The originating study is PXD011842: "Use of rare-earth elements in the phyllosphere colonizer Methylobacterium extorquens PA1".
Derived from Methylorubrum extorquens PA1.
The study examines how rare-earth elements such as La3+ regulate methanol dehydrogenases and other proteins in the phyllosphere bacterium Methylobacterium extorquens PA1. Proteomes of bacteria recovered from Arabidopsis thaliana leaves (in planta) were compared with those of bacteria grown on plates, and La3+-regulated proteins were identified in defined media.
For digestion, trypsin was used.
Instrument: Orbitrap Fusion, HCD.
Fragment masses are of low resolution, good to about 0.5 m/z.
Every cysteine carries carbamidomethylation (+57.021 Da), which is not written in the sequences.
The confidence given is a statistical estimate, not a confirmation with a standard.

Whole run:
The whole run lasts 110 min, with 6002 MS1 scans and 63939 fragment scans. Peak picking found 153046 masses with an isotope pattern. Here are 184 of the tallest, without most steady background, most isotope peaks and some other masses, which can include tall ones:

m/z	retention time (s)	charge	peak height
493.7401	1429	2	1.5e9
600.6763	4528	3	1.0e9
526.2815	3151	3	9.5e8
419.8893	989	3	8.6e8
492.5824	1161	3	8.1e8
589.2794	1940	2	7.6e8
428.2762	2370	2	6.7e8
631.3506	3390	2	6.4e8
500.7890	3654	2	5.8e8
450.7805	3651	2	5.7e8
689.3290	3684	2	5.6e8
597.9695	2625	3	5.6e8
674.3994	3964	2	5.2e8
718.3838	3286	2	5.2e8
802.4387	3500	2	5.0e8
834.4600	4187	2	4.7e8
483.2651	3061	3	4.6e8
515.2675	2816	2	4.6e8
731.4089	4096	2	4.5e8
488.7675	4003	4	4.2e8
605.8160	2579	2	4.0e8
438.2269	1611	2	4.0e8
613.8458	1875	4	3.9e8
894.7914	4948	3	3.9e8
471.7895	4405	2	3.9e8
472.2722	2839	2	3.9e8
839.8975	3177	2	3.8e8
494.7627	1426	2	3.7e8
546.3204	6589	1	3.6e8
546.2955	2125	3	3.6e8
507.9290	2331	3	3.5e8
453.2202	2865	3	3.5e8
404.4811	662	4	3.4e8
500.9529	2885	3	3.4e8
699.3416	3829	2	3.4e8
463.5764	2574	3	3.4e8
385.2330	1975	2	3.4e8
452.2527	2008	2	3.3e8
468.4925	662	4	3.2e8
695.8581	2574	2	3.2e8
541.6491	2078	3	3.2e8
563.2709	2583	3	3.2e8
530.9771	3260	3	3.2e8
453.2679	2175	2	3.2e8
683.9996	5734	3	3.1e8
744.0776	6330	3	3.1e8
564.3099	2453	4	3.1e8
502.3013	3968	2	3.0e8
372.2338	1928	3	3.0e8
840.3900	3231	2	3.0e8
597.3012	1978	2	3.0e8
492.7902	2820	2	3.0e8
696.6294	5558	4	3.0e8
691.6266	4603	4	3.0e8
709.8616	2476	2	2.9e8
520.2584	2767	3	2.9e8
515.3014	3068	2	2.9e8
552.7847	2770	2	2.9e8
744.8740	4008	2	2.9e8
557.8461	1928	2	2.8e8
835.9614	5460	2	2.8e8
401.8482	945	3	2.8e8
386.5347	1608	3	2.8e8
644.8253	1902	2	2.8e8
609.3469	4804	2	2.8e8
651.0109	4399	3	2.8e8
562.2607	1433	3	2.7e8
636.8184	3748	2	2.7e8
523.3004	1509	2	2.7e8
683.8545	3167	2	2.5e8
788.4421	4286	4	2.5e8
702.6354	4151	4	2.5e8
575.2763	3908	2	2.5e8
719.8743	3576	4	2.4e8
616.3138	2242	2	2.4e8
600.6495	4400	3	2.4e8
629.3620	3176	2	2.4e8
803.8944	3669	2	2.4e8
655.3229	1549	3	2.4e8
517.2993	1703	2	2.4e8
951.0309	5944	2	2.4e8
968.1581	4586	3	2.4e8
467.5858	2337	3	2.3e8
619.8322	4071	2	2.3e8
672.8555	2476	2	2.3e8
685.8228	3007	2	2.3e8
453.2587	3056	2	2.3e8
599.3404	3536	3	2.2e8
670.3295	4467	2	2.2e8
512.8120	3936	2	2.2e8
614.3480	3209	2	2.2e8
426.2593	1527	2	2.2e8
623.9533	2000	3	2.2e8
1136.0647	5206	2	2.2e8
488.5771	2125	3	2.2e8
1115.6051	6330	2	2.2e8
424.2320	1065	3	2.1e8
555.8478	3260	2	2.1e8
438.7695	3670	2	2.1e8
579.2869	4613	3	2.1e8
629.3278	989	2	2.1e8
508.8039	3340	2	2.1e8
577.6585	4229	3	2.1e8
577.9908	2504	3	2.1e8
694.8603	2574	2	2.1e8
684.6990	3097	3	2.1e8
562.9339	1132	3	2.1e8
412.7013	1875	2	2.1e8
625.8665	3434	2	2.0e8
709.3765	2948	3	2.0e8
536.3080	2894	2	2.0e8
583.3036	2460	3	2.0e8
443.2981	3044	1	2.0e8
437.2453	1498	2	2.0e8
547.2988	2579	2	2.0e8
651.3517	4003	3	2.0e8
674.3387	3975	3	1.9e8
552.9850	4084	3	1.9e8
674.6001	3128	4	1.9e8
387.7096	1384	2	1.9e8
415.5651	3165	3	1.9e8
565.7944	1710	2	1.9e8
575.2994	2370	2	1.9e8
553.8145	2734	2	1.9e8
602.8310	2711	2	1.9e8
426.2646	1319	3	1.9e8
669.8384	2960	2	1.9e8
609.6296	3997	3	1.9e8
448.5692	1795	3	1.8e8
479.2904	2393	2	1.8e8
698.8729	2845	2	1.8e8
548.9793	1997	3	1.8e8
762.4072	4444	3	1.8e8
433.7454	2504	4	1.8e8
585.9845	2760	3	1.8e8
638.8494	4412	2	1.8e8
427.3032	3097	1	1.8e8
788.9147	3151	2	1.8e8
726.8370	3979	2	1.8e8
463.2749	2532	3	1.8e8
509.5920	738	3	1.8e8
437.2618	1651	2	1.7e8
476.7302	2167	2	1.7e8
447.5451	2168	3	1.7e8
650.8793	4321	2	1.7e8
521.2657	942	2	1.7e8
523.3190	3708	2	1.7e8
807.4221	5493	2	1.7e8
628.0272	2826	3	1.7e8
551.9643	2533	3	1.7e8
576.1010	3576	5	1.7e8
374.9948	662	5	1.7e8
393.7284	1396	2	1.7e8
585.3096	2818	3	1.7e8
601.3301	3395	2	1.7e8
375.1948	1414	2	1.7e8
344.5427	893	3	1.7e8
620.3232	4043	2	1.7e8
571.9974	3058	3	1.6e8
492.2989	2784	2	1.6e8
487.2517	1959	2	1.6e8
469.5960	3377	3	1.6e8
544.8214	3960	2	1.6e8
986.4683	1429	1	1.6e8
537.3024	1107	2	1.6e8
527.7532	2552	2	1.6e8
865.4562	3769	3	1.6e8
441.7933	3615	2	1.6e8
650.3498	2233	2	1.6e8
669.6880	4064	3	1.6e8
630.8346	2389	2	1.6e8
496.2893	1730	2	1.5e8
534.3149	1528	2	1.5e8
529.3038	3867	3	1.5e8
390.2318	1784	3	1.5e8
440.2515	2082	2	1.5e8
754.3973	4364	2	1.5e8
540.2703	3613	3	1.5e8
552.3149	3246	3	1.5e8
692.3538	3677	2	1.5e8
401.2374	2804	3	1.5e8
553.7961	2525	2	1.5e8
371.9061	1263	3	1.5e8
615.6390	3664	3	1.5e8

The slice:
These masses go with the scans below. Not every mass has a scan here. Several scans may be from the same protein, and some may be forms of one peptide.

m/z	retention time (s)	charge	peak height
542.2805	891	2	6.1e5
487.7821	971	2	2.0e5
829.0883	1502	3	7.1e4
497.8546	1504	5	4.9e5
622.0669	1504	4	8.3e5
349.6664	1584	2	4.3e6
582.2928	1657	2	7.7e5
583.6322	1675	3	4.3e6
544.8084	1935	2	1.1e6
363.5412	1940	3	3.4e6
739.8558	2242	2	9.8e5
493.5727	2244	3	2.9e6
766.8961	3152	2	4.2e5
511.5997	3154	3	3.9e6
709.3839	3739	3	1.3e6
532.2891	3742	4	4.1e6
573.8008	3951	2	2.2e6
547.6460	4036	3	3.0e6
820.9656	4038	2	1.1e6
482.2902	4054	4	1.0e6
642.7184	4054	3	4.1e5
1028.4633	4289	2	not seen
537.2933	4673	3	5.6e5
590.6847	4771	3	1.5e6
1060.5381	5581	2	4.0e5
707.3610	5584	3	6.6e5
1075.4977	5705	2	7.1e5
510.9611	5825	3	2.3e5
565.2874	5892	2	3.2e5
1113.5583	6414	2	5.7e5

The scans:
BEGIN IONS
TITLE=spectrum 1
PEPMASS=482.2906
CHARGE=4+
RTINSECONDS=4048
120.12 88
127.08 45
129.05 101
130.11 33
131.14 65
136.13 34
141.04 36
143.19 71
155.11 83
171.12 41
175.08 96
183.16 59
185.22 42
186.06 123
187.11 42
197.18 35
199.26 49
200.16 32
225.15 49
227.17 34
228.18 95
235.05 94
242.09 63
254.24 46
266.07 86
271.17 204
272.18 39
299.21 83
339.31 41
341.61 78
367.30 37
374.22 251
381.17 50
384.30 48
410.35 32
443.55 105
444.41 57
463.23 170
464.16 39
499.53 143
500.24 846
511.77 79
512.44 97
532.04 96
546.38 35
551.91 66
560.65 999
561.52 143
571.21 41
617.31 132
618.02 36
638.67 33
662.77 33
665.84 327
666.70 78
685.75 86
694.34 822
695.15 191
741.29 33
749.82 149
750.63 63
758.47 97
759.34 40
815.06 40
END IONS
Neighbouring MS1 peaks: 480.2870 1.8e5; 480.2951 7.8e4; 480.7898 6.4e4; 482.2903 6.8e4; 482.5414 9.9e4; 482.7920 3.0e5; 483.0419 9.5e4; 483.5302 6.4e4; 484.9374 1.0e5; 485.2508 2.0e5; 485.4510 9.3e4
Likeliest peptide: AGGLLQGPLPHLLIASGRR
Estimated confidence: 99%
Source protein: Nucleoside-diphosphate sugar epimerase (TK0001_5078, A0A2N9AWH9, Methylorubrum extorquens)
Annotation:
129.05,b2
175.08,y1
186.06,b3
271.17,a4
299.21,b4
374.22,y10^3
463.23,y13^3
511.77,y9^2
546.38,y5
560.65,y10^2
617.31,y11^2
665.84,y12^2
694.34,b8
695.15,b8+i

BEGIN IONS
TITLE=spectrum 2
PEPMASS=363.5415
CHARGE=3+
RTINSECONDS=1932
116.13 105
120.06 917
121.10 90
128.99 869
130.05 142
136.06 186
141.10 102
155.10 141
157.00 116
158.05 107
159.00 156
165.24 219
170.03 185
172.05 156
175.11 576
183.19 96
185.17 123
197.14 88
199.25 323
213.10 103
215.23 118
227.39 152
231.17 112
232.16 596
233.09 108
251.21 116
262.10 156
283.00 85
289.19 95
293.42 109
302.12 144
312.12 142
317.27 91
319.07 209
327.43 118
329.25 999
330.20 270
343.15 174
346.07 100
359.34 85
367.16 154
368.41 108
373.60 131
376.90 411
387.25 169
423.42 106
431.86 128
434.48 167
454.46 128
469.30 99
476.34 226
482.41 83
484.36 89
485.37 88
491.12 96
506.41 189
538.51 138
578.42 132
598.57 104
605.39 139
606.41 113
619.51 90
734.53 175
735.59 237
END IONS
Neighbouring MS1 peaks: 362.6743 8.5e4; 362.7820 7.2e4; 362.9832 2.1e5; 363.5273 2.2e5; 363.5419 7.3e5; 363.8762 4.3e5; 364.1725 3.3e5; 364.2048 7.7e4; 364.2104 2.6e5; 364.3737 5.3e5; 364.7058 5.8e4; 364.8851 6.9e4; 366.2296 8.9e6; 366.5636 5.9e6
Likeliest peptide: LIKEEFPGR
Estimated confidence: 99%
Source protein: Solute-binding protein family 5 domain-containing protein (BK022_12295, A0A1S1P5A6, Methylorubrum extorquens)
Annotation:
120.06,imm. F
175.11,y1
199.25,a2
232.16,y2
327.43,a3
329.25,y3
431.86,y7^2
476.34,y4
484.36,b4
605.39,y5
734.53,y6

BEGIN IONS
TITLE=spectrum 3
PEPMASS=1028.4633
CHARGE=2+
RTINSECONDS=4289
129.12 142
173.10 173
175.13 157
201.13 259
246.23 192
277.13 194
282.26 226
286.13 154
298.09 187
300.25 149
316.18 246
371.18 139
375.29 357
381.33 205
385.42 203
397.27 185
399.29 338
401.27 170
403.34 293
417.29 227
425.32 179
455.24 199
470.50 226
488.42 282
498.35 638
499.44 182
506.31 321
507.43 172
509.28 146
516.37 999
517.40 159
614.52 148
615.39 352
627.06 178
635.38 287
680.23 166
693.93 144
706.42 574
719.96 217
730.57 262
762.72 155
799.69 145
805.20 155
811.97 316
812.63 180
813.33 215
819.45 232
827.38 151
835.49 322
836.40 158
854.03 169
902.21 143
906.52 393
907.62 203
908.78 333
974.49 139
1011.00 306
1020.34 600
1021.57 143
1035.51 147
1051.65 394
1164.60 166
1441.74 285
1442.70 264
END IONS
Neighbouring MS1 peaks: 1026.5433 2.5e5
Likeliest peptide: VTDSLVDYQEAEAEMEAR
Estimated confidence: 99%
Source protein: a variant or close relative of Octanoyltransferase (lipB, A0A1S1P0W8, Methylorubrum extorquens)
Annotation:
173.10,a2
175.13,y1
201.13,b2
246.23,y2
316.18,b3
375.29,y3
403.34,b4
488.42,a5 or y4-H2O
498.35,b5-H2O
499.44,b5-H2O+i
506.31,y4
516.37,b5
517.40,b5+i
615.39,b6
635.38,y5
706.42,y6
730.57,b7
827.38,y14^2
835.49,y7
836.40,y7+i
906.52,y8
907.62,y8+i
1035.51,y9
1441.74,y12
1442.70,y12+i

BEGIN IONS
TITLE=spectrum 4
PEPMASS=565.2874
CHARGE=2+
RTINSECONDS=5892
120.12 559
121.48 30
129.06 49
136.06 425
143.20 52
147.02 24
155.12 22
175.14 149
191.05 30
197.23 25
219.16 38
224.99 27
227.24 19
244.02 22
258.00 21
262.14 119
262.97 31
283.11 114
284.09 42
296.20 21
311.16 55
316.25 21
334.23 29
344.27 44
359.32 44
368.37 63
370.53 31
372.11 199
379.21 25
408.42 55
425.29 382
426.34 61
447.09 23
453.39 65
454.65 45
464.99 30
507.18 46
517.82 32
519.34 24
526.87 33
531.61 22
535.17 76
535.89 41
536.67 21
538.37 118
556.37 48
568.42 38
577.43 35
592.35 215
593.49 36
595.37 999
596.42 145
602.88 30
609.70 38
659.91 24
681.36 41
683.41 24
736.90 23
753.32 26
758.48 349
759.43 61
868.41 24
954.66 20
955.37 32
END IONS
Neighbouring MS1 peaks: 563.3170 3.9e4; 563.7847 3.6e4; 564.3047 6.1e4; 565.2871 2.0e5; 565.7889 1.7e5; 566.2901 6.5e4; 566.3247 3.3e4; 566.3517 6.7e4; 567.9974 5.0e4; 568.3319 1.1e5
Likeliest peptide: [Gln->pyro-Glu]-QLFYGLYSR
Estimated confidence: 99%
Source protein: Solute-binding protein family 5 domain-containing protein (BK022_12295, A0A1S1P5A6, Methylorubrum extorquens)
Annotation:
120.12,imm. F
136.06,imm. Y
175.14,y1
197.23,a2
262.14,y2
344.27,a3
372.11,b3
425.29,y3
426.34,y3+i
538.37,y4
556.37,prec-H2O^2
577.43,y5-H2O
592.35,b5
593.49,b5+i
595.37,y5
596.42,y5+i
758.48,y6
759.43,y6+i
868.41,b7

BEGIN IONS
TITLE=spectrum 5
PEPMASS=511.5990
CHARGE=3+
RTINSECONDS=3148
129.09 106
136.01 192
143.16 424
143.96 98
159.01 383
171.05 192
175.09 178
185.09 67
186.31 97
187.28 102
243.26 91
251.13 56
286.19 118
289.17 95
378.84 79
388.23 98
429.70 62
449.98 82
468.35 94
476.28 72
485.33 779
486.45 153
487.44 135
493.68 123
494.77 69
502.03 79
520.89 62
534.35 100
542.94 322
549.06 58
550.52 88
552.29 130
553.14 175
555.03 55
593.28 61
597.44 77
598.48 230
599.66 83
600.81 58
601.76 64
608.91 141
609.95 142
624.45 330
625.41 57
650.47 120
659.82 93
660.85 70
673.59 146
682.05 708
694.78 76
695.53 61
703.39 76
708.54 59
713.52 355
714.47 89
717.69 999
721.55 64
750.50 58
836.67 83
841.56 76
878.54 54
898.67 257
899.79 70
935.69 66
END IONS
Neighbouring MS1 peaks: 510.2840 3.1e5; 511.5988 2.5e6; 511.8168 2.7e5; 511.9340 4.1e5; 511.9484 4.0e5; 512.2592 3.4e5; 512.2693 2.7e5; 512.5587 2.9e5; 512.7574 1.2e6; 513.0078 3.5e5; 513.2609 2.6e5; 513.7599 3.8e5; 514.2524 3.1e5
Likeliest peptide: VADYWGKDLPVNR
Estimated confidence: 99%
Source protein: Solute-binding protein family 5 domain-containing protein (BK022_12295, A0A1S1P5A6, Methylorubrum extorquens)
Annotation:
136.01,imm. Y
143.16,a2
159.01,imm. W
171.05,b2
175.09,y1
243.26,y4^2
286.19,b3
289.17,y2
388.23,y3
449.98,y8^2
468.35,b8^2 or y4-NH3
485.33,y4
486.45,y4+i
542.94,y9^2
598.48,y5
599.66,y5+i
624.45,y10^2
682.05,y11^2
708.54,y12-H2O^2
713.52,y6
714.47,y6+i
717.69,y12^2
841.56,y7
898.67,y8
899.79,y8+i

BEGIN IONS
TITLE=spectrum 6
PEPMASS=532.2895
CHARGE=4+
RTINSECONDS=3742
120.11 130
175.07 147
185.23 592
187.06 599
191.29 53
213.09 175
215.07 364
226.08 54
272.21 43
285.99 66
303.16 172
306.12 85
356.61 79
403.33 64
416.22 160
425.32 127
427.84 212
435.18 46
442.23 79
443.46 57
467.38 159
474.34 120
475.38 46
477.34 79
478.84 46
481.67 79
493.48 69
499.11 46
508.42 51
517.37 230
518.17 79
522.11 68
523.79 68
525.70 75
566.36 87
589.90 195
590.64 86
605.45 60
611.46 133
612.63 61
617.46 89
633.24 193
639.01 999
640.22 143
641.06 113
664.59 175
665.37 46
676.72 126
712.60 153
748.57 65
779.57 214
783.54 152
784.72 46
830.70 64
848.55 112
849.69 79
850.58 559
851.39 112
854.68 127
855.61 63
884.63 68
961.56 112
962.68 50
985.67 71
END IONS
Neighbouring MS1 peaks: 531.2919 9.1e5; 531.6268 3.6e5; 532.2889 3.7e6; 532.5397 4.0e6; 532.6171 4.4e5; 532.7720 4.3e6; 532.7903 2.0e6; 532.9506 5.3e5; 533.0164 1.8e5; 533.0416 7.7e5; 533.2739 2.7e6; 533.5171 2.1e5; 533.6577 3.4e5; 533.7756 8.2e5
Likeliest peptide: VIFAQDRETLVAATHALDR
Estimated confidence: 99%
Source protein: Solute-binding protein family 5 domain-containing protein (BK022_12295, A0A1S1P5A6, Methylorubrum extorquens)
Annotation:
120.11,imm. F
175.07,y1
185.23,a2
213.09,b2
272.21,y2-H2O
403.33,y3
416.22,b7^2
427.84,y8^2
474.34,y4
475.38,y4+i
477.34,y9^2
566.36,y15^3
589.90,y16^3
611.46,y5
612.63,y5+i
639.01,y17^3
676.72,y18^3
712.60,y6
783.54,y7
830.70,b7
848.55,y15^2
854.68,y8
855.61,y8+i

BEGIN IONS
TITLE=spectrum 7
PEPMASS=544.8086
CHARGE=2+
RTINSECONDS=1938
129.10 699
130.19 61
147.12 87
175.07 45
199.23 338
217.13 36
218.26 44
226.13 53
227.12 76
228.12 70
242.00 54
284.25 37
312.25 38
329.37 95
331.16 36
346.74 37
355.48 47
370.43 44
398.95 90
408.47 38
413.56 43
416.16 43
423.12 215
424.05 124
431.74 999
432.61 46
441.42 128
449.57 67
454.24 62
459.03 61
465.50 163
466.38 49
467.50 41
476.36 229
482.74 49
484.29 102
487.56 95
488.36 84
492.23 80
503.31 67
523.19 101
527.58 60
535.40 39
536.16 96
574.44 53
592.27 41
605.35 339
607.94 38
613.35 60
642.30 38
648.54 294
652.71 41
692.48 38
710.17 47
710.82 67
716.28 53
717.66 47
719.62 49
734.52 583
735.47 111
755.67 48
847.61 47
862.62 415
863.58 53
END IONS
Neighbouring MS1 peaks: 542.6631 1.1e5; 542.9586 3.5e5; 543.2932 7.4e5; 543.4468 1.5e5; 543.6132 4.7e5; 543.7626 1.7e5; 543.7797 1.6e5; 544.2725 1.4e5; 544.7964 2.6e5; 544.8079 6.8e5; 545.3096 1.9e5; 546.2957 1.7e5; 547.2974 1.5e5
The same neutral mass as scan 2, in a different charge state and at about the same time. Shared peaks include scan 2's b4, y1, y3, y4, y5, y6 and y7^2.
Likeliest peptide: LIKEEFPGR
Estimated confidence: 99%
Source protein: Solute-binding protein family 5 domain-containing protein (BK022_12295, A0A1S1P5A6, Methylorubrum extorquens)
Annotation:
175.07,y1
199.23,a2
227.12,b2
312.25,y3-NH3
329.37,y3
355.48,b3
431.74,y7^2
476.36,y4
484.29,b4
536.16,prec-H2O^2
605.35,y5
613.35,b5
734.52,y6
735.47,y6+i
862.62,y7
863.58,y7+i

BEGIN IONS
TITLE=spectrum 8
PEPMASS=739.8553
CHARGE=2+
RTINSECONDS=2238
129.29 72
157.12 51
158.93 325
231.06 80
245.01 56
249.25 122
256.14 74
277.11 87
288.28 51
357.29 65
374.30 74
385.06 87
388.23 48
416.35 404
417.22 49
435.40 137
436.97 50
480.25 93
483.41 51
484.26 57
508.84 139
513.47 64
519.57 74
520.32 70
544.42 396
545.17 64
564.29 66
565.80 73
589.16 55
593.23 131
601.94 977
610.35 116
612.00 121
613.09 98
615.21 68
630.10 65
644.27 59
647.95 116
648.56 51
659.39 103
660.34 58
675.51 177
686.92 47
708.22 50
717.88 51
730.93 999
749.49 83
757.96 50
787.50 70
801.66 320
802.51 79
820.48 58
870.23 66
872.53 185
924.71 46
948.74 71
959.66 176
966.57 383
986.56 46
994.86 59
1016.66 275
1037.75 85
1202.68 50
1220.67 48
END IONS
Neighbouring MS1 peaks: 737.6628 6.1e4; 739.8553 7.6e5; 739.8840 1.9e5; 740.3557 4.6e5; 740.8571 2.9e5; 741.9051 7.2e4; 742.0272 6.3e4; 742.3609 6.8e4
Likeliest peptide: EFWGSAAADKPGSR
Estimated confidence: 99%
Source protein: Solute-binding protein family 5 domain-containing protein (BK022_12295, A0A1S1P5A6, Methylorubrum extorquens)
Annotation:
249.25,a2
277.11,b2
416.35,y4
417.22,y4+i
435.40,a3
436.97,y9^2
480.25,y10^2
508.84,y11^2
520.32,b4
544.42,y5
601.94,y12^2
659.39,y6
675.51,y13^2
730.93,prec-H2O^2
749.49,b7
801.66,y8
820.48,b8
872.53,y9
959.66,y10
1016.66,y11
1202.68,y12

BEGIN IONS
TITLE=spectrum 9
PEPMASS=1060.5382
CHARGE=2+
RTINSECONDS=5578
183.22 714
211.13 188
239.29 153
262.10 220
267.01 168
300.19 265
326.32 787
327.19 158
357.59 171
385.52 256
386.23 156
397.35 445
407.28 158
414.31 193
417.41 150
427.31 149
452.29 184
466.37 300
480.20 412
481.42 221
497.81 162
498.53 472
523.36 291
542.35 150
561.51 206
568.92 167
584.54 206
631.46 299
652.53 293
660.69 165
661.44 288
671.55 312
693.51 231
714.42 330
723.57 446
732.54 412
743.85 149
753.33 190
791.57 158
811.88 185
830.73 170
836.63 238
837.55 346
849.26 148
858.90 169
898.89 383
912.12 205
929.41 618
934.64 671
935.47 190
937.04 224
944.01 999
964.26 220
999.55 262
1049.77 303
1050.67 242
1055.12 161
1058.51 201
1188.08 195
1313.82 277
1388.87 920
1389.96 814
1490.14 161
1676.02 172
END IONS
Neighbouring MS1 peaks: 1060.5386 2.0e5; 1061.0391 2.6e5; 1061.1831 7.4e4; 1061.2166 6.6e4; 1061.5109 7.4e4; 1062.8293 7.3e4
Likeliest peptide: YAPIDATPEIAAALAEGYQR
Estimated confidence: 90%
Source protein: Nucleoside-diphosphate sugar epimerase (TK0001_5078, A0A2N9AWH9, Methylorubrum extorquens)
Annotation:
417.41,a4
427.31,b4-H2O
466.37,y3
523.36,y4
542.35,b5-H2O
631.46,b6
652.53,y5
714.42,b7-H2O
723.57,y6
732.54,b7
836.63,y7
934.64,y18-H2O^2
1049.77,y10
1050.67,y10+i
1388.87,y13
1389.96,y13+i
1676.02,y16

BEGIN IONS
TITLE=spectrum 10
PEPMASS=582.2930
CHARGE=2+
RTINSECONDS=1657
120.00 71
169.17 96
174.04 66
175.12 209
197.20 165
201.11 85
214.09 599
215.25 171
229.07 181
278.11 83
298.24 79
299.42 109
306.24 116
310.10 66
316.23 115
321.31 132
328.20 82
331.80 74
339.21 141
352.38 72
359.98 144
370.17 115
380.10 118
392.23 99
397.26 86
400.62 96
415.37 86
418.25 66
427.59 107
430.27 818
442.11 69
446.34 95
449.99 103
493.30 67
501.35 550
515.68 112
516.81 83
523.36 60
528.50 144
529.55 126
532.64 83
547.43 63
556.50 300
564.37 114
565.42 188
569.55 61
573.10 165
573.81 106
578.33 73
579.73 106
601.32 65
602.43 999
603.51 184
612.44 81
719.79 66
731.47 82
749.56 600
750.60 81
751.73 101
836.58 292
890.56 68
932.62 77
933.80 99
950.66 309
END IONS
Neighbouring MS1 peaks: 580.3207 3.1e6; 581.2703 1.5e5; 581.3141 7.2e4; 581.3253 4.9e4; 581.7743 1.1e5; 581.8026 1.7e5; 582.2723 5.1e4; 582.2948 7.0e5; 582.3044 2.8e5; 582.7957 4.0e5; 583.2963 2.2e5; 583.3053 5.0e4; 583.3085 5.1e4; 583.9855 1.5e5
Likeliest peptide: VNNSFTAPASR
Estimated confidence: 99%
Source protein: Octanoyltransferase (lipB, A0A1S1P0W8, Methylorubrum extorquens)
Annotation:
120.00,imm. F
175.12,y1
197.20,b2-NH3
214.09,b2
310.10,b3-H2O
316.23,y3-NH3
328.20,b3
397.26,b4-H2O
415.37,b4
430.27,y4
501.35,y5
602.43,y6
603.51,y6+i
731.47,y7-H2O
749.56,y7
750.60,y7+i
836.58,y8
932.62,y9-H2O
950.66,y9

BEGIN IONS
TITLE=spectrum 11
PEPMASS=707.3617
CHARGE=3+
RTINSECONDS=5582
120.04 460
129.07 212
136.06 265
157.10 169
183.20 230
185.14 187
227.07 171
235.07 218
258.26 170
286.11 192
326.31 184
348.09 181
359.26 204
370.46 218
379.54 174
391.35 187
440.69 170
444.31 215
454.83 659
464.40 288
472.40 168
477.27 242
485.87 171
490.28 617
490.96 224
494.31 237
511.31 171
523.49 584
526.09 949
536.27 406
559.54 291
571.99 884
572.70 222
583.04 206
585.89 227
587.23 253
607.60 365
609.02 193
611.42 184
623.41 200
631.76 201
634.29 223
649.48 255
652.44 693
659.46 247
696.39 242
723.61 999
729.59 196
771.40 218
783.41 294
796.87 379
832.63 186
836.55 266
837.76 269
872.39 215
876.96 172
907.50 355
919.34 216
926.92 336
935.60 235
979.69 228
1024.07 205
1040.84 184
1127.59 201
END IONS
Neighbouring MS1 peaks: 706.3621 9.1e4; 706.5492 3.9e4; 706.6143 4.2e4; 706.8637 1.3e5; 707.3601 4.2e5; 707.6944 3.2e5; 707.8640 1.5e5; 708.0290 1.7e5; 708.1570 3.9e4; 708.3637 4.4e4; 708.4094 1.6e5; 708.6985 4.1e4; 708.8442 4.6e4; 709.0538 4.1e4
The same neutral mass as scan 9, in a different charge state and at about the same time. The peaks in common include that scan's y4, y5, y6 and y7.
Likeliest peptide: YAPIDATPEIAAALAEGYQR
Estimated confidence: 90%
Source protein: Nucleoside-diphosphate sugar epimerase (TK0001_5078, A0A2N9AWH9, Methylorubrum extorquens)
Annotation:
235.07,b2
523.49,y4
536.27,b10^2
571.99,b11^2
607.60,b12^2
652.44,y5
723.61,y6
836.55,y7
907.50,y8

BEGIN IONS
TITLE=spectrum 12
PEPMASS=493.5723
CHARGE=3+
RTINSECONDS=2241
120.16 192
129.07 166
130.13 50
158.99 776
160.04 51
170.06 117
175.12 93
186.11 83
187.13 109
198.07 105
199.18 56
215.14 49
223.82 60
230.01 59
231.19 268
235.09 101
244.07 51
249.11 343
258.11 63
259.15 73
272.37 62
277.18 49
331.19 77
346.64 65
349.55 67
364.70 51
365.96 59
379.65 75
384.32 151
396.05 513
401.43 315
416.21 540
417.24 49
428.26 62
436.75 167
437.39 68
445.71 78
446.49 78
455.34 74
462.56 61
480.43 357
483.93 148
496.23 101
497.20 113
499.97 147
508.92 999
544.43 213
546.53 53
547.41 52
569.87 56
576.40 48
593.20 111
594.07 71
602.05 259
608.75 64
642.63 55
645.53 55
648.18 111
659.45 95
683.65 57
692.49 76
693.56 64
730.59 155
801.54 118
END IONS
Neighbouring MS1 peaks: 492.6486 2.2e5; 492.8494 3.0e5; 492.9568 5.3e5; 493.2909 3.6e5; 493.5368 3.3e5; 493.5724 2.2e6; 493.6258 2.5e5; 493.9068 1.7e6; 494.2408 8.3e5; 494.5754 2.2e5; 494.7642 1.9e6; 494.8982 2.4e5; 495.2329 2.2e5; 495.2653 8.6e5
The same neutral mass as scan 8, in a different charge state and at about the same time. Shared peaks include that scan's y4, y5, y6, y8, y9^2, y10^2, y11^2 and y12^2.
Likeliest peptide: EFWGSAAADKPGSR
Estimated confidence: 99%
Source protein: Solute-binding protein family 5 domain-containing protein (BK022_12295, A0A1S1P5A6, Methylorubrum extorquens)
Annotation:
120.16,imm. F
158.99,imm. W
175.12,y1
249.11,a2
277.18,b2
365.96,y7^2
401.43,y8^2
416.21,y4
417.24,y4+i
436.75,y9^2
480.43,y10^2
499.97,y11-H2O^2
508.92,y11^2
544.43,y5
602.05,y12^2
659.45,y6
730.59,y7
801.54,y8

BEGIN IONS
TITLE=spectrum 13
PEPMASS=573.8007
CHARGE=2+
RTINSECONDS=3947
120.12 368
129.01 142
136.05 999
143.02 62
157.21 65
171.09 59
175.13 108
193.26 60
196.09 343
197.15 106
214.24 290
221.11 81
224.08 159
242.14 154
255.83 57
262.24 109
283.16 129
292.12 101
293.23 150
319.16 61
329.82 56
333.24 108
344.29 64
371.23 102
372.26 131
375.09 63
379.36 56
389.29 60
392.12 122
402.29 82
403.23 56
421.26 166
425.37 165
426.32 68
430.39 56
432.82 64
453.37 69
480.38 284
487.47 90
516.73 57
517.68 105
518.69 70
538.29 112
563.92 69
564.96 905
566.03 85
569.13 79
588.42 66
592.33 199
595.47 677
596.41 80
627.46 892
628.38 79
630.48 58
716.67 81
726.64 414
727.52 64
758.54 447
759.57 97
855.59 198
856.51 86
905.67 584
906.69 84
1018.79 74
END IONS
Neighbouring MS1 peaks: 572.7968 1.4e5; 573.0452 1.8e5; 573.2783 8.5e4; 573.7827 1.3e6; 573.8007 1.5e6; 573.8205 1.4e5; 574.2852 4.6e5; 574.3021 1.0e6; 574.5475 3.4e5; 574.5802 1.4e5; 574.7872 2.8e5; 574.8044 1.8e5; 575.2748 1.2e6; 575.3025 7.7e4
Compared with scan 4, this peptide measures about 17.03 Da heavier. Shared peaks include scan 4's y1, y2, y3, y4, y5 and y6. Moved by the same mass: scan 4's b3 to 389.29.
Likeliest peptide: QLFYGLYSR
Estimated confidence: 99%
Source protein: Solute-binding protein family 5 domain-containing protein (BK022_12295, A0A1S1P5A6, Methylorubrum extorquens)
Annotation:
120.12,imm. F
136.05,imm. Y
157.21,y1-H2O
175.13,y1
214.24,a2
224.08,b2-H2O
242.14,b2
262.24,y2
371.23,b3-H2O
372.26,b3-NH3
389.29,b3
425.37,y3
453.37,y7^2
538.29,y4
564.96,prec-H2O^2
592.33,b5-NH3
595.47,y5
596.41,y5+i
758.54,y6
759.57,y6+i
905.67,y7
906.69,y7+i
1018.79,y8

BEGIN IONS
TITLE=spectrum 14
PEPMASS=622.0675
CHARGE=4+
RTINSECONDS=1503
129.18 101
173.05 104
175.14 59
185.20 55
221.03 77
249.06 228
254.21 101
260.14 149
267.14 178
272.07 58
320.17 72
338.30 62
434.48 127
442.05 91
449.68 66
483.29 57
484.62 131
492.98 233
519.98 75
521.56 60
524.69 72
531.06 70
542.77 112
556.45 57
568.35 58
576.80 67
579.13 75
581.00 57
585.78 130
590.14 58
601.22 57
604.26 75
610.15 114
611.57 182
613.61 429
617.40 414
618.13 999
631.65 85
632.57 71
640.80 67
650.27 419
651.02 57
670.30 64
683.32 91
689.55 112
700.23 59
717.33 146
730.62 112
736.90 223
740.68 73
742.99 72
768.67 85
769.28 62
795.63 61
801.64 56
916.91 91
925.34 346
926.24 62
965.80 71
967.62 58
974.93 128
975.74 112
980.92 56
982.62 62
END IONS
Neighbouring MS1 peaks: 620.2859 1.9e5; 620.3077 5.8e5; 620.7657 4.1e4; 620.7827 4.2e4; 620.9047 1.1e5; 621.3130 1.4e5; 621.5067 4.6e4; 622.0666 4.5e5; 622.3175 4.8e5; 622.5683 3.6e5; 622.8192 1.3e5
Likeliest peptide: EHATVVGSDGGHVGTVDHVGKGEIK
Estimated confidence: 99%
Source protein: Uncharacterized protein (BK022_00485, A0A1S1PAS7, Methylorubrum extorquens)
Annotation:
129.18,y1-H2O
249.06,b2-H2O
260.14,y2
267.14,b2
320.17,b3-H2O
338.30,b3
434.48,y8^2
492.98,y14^3
556.45,y5-H2O
617.40,y19^3
650.27,y20^3
683.32,y21^3
730.62,y7
795.63,y16^2
925.34,y19^2
974.93,y20^2
982.62,y9

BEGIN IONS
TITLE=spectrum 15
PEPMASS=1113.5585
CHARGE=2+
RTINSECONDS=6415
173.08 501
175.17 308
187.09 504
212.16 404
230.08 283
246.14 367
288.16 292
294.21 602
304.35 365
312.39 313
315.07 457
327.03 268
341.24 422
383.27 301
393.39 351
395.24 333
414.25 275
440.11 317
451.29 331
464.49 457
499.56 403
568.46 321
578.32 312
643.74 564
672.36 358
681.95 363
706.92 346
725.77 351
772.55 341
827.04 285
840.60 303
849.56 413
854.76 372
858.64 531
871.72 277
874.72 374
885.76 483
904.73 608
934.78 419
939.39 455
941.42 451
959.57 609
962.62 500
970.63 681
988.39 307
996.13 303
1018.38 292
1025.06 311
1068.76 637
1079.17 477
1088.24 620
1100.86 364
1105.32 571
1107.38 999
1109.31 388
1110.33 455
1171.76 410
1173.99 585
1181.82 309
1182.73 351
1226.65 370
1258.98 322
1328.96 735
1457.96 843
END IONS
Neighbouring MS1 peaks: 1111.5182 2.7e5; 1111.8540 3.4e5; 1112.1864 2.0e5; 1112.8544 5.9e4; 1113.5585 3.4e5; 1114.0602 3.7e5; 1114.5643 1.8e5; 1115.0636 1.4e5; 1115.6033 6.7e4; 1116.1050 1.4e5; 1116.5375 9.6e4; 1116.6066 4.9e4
Likeliest peptide: ATGEPLTVEFLEFQNVFER
Estimated confidence: 99%
Source protein: Solute-binding protein family 5 domain-containing protein (BK022_12295, A0A1S1P5A6, Methylorubrum extorquens)
Annotation:
175.17,y1
230.08,b3
304.35,y2
451.29,y3
934.78,y15^2
1068.76,y8
1181.82,y9
1328.96,y10
1457.96,y11

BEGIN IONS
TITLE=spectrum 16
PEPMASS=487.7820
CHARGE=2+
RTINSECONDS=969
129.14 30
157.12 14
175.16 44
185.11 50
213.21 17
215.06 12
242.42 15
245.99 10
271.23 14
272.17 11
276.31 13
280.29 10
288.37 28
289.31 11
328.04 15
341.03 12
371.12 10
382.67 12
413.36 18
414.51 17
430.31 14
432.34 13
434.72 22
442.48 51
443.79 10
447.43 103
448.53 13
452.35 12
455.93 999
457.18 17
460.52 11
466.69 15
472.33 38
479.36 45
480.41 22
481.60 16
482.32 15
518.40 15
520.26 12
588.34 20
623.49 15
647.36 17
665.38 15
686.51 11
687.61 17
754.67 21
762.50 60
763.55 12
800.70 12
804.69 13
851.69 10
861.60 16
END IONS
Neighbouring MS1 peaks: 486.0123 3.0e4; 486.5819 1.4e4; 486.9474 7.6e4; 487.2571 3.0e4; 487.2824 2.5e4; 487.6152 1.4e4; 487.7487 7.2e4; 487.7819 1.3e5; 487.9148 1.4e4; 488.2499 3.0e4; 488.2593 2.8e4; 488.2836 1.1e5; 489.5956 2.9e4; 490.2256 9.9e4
Likeliest peptide: RLAM[Oxidation]AQIR
Estimated confidence: 30%
Source protein: Large ribosomal subunit protein bL17 (rplQ, A9W4R4, Methylorubrum extorquens), if the peptide is right
Annotation:
129.14,a1
175.16,y1
288.37,y2

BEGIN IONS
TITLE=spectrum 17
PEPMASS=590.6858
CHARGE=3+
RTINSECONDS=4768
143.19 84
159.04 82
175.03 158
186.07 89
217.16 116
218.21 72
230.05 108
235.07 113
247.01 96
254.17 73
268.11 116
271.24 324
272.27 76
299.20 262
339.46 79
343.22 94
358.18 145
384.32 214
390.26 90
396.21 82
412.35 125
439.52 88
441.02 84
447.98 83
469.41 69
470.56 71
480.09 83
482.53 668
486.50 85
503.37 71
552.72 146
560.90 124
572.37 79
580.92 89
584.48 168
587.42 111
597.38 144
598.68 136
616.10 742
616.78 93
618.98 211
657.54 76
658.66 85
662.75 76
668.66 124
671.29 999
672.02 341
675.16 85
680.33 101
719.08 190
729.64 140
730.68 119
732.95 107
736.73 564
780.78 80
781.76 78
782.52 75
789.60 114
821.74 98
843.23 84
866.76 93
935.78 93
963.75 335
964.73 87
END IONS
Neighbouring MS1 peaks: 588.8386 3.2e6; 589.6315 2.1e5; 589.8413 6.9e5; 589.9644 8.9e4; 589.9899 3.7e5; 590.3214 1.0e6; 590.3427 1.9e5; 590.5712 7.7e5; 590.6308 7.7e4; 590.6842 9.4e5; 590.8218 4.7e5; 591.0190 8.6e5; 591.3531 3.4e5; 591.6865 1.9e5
Compared with scan 1, the neutral mass is about 156.10 Da lighter. Recurring here: scan 1's b3, b4 and y1. Shifted by that mass, divided by the ion's charge: scan 1's y5 to 390.26 (y4 here), y10^2 to 482.53 (y9^2 here), y12^2 to 587.42 (y11^2 here).
Likeliest peptide: AGGLLQGPLPHLLIASGR
Estimated confidence: 99%
Source protein: Nucleoside-diphosphate sugar epimerase (TK0001_5078, A0A2N9AWH9, Methylorubrum extorquens)
Annotation:
175.03,y1
186.07,b3
299.20,b4
390.26,y4
412.35,b5
482.53,y9^2
503.37,y5
587.42,y11^2
597.38,b7
616.10,y12^2
680.33,y13^2
729.64,y7
736.73,y14^2
789.60,b17-H2O^2 or b9-H2O
821.74,y16^2
963.75,y9
964.73,y9+i

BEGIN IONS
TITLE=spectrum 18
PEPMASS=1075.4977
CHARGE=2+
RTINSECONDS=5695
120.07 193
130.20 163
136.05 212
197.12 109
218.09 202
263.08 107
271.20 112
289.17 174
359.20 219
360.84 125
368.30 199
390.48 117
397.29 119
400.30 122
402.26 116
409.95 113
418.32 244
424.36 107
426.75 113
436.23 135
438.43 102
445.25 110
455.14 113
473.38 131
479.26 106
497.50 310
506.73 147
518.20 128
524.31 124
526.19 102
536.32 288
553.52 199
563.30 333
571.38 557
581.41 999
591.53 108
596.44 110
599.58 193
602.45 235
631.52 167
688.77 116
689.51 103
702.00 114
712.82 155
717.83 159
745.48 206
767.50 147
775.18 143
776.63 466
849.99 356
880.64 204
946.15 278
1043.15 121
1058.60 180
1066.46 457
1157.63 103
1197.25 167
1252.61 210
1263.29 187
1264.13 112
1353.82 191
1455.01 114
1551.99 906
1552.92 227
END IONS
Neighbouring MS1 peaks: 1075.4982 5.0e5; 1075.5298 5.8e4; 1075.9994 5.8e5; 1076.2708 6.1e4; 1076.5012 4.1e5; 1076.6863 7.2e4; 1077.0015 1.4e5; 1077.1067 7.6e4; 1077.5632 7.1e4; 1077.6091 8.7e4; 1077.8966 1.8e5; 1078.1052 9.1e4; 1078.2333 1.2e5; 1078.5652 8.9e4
Likeliest peptide: YGSSGFPTTWWYDEALAAK
Estimated confidence: 99%
Source protein: Solute-binding protein family 5 domain-containing protein (BK022_12295, A0A1S1P5A6, Methylorubrum extorquens)
Annotation:
120.07,imm. F
130.20,y1-NH3
218.09,y2
271.20,y3-H2O
289.17,y3
402.26,y4
424.36,a5
473.38,y5
571.38,a6
581.41,b6-H2O
599.58,b6
602.45,y6
776.63,y13^2
849.99,y14^2
880.64,y8
1252.61,y10 or b11-H2O
1353.82,y11
1455.01,y12
1551.99,y13
1552.92,y13+i

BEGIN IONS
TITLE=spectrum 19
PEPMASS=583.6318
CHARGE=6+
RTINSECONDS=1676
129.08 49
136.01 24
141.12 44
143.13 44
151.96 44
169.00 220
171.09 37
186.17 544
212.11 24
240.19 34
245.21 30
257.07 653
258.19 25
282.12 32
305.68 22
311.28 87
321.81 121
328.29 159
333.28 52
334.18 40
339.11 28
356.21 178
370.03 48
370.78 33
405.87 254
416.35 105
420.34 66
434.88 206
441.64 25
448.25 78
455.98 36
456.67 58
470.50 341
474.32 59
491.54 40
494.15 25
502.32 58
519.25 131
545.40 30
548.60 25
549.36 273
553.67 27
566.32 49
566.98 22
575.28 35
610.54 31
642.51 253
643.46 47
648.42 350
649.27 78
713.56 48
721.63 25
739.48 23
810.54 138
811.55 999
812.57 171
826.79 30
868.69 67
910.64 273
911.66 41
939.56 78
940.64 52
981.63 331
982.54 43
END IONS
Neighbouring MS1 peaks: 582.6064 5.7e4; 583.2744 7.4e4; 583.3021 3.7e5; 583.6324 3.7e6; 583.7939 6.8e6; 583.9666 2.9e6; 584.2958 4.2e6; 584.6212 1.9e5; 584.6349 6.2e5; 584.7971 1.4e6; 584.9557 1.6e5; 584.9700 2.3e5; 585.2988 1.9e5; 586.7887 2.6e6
Likeliest peptide: unknown

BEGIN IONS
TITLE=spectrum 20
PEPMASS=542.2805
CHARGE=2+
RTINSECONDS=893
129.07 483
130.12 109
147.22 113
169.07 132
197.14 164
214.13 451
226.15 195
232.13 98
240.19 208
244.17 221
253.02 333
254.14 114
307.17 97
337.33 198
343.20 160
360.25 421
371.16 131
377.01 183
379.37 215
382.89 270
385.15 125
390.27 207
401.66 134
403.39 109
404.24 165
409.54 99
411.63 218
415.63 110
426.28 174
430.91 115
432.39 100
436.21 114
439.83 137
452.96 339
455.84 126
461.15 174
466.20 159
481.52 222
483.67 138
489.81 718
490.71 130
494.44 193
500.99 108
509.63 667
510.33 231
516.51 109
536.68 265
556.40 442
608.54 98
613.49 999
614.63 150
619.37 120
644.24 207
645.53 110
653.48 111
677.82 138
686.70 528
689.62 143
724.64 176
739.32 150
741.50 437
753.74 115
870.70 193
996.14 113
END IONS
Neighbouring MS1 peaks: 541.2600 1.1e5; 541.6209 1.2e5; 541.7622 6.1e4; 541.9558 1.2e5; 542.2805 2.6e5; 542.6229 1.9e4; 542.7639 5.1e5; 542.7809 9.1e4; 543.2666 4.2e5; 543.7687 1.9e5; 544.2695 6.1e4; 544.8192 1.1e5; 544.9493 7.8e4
Likeliest peptide: VNEQGPVQGR
Estimated confidence: 99%
Source protein: Nucleoside-diphosphate sugar epimerase (TK0001_5078, A0A2N9AWH9, Methylorubrum extorquens)
Annotation:
197.14,b2-NH3
214.13,b2
232.13,y2
343.20,b3
360.25,y3
510.33,b5-H2O
556.40,y5
613.49,y6
614.63,y6+i
741.50,y7

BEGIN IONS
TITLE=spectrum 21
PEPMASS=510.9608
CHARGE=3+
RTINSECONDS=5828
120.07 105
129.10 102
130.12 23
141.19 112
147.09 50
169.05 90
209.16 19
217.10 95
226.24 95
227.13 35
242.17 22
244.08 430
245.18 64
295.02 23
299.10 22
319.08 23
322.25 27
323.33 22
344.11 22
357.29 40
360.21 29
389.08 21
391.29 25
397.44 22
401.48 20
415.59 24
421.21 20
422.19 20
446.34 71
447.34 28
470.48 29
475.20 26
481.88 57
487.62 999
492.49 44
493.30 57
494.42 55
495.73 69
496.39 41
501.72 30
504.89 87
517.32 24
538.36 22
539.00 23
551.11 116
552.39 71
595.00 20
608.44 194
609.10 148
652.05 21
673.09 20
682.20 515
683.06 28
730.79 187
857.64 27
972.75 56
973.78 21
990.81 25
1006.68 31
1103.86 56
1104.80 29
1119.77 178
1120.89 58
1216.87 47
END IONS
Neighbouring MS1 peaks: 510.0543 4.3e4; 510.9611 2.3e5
Likeliest peptide: APFDLFRDVLLPK
Estimated confidence: 99%
Source protein: protein-glutamate O-methyltransferase (cheR, A0A2N9AUP4, Methylorubrum extorquens)
Annotation:
120.07,imm. F
129.10,y1-H2O
141.19,a2
147.09,y1
169.05,b2
226.24,y2-H2O
244.08,y2
357.29,y3
470.48,y4
487.62,y12^3
504.89,prec-H2O^3
551.11,y9^2
552.39,y5-NH3
608.44,y10^2
682.20,y11^2
730.79,y12^2

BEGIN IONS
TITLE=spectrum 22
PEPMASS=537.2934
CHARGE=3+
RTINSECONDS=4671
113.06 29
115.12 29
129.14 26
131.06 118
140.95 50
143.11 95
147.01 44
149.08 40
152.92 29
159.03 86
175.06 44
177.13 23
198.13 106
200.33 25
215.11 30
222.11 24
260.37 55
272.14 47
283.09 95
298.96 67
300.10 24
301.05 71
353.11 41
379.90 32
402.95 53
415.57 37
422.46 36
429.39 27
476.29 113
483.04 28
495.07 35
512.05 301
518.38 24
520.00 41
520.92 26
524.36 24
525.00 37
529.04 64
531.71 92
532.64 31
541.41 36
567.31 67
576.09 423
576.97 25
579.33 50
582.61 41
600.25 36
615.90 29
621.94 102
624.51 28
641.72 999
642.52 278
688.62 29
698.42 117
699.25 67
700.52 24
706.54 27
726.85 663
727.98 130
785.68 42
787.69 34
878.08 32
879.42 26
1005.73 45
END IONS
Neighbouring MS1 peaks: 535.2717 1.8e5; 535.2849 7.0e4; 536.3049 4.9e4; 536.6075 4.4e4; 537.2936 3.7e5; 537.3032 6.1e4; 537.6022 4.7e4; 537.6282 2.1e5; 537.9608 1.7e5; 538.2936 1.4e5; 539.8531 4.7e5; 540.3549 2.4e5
Likeliest peptide: GTGIMQAFVFNLRR
Estimated confidence: 99%
Source protein: Solute-binding protein family 5 domain-containing protein (BK022_12295, A0A1S1P5A6, Methylorubrum extorquens)
Annotation:
131.06,a2
159.03,b2
175.06,y1
198.13,b3-H2O
476.29,y7^2
512.05,y8^2
531.71,prec-H2O^3
576.09,y9^2
641.72,y10^2
726.85,y12^2

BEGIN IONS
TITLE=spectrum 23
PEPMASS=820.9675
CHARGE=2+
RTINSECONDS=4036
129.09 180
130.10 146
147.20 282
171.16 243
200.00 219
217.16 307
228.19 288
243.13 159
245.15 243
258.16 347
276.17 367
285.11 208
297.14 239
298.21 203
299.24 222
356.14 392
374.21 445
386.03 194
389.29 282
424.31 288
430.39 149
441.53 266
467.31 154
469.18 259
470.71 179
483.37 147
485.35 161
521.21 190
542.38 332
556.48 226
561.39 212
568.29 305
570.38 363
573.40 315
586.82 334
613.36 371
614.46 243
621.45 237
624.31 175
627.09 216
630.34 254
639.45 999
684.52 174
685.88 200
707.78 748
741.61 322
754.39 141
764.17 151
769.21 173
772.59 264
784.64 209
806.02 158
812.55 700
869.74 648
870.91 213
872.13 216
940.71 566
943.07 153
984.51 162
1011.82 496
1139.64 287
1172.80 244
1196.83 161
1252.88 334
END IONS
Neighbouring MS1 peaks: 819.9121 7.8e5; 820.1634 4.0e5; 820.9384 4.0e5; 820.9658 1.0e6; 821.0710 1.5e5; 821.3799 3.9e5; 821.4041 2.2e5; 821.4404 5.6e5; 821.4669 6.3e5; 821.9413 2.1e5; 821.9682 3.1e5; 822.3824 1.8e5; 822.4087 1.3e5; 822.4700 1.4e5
Likeliest peptide: NIAGIKDAGIDALIEK
Estimated confidence: 99%
Source protein: Solute-binding protein family 5 domain-containing protein (BK022_12295, A0A1S1P5A6, Methylorubrum extorquens)
Annotation:
129.09,y1-H2O
147.20,y1
228.19,b2
258.16,y2-H2O
276.17,y2
299.24,b3
356.14,b4
389.29,y3
469.18,b5
485.35,y4-NH3
570.38,b12^2
573.40,y5
586.82,y11^2
627.09,b13^2
684.52,a7
707.78,y14^2
764.17,y15^2
1139.64,b12
1172.80,y11

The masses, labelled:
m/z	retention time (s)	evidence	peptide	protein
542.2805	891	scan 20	VNEQGPVQGR	Nucleoside-diphosphate sugar epimerase (A0A2N9AWH9)
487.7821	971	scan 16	RLAM[Oxidation]AQIR (only a guess)	rplQ, if the peptide is right
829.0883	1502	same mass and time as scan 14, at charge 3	EHATVVGSDGGHVGTVDHVGKGEIK	Uncharacterized protein (A0A1S1PAS7)
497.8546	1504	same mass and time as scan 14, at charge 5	EHATVVGSDGGHVGTVDHVGKGEIK	Uncharacterized protein (A0A1S1PAS7)
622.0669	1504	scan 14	EHATVVGSDGGHVGTVDHVGKGEIK	Uncharacterized protein (A0A1S1PAS7)
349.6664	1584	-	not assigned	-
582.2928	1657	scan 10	VNNSFTAPASR	lipB
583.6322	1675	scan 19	not assigned	-
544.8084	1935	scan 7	LIKEEFPGR	Solute-binding protein family 5 domain-containing protein (A0A1S1P5A6)
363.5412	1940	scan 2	LIKEEFPGR	Solute-binding protein family 5 domain-containing protein (A0A1S1P5A6)
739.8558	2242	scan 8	EFWGSAAADKPGSR	Solute-binding protein family 5 domain-containing protein (A0A1S1P5A6)
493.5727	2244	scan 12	EFWGSAAADKPGSR	Solute-binding protein family 5 domain-containing protein (A0A1S1P5A6)
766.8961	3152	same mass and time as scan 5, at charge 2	VADYWGKDLPVNR	Solute-binding protein family 5 domain-containing protein (A0A1S1P5A6)
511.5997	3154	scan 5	VADYWGKDLPVNR	Solute-binding protein family 5 domain-containing protein (A0A1S1P5A6)
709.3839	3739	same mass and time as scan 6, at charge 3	VIFAQDRETLVAATHALDR	Solute-binding protein family 5 domain-containing protein (A0A1S1P5A6)
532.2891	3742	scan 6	VIFAQDRETLVAATHALDR	Solute-binding protein family 5 domain-containing protein (A0A1S1P5A6)
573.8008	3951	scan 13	QLFYGLYSR	Solute-binding protein family 5 domain-containing protein (A0A1S1P5A6)
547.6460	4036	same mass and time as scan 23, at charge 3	NIAGIKDAGIDALIEK	Solute-binding protein family 5 domain-containing protein (A0A1S1P5A6)
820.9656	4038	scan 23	NIAGIKDAGIDALIEK	Solute-binding protein family 5 domain-containing protein (A0A1S1P5A6)
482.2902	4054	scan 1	AGGLLQGPLPHLLIASGRR	Nucleoside-diphosphate sugar epimerase (A0A2N9AWH9)
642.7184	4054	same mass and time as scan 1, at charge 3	AGGLLQGPLPHLLIASGRR	Nucleoside-diphosphate sugar epimerase (A0A2N9AWH9)
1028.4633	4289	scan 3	VTDSLVDYQEAEAEMEAR	a variant or close relative of lipB
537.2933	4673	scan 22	GTGIMQAFVFNLRR	Solute-binding protein family 5 domain-containing protein (A0A1S1P5A6)
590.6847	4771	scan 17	AGGLLQGPLPHLLIASGR	Nucleoside-diphosphate sugar epimerase (A0A2N9AWH9)
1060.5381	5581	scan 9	YAPIDATPEIAAALAEGYQR	Nucleoside-diphosphate sugar epimerase (A0A2N9AWH9)
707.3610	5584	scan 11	YAPIDATPEIAAALAEGYQR	Nucleoside-diphosphate sugar epimerase (A0A2N9AWH9)
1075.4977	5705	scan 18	YGSSGFPTTWWYDEALAAK	Solute-binding protein family 5 domain-containing protein (A0A1S1P5A6)
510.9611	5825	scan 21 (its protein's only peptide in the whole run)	APFDLFRDVLLPK	cheR (rests on one peptide)
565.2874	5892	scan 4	[Gln->pyro-Glu]-QLFYGLYSR	Solute-binding protein family 5 domain-containing protein (A0A1S1P5A6)
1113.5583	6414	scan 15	ATGEPLTVEFLEFQNVFER	Solute-binding protein family 5 domain-containing protein (A0A1S1P5A6)

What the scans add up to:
- Scans 1, 9, 11, 17 and 20: 4 peptides of Nucleoside-diphosphate sugar epimerase (TK0001_5078, A0A2N9AWH9, Methylorubrum extorquens). These scans cover residues 9-18, 92-110 and 329-348 of its 374 residues.
- Scans 2, 4, 5, 6, 7, 8, 12, 13, 15, 18, 22 and 23: 9 peptides of Solute-binding protein family 5 domain-containing protein (BK022_12295, A0A1S1P5A6, Methylorubrum extorquens). These scans cover residues 262-274, 328-350, 374-382, 460-478, 532-580 and 614-632 of its 637 residues.
- Scans 3 and 10: 2 peptides of Octanoyltransferase (lipB, A0A1S1P0W8, Methylorubrum extorquens) or of its close relatives.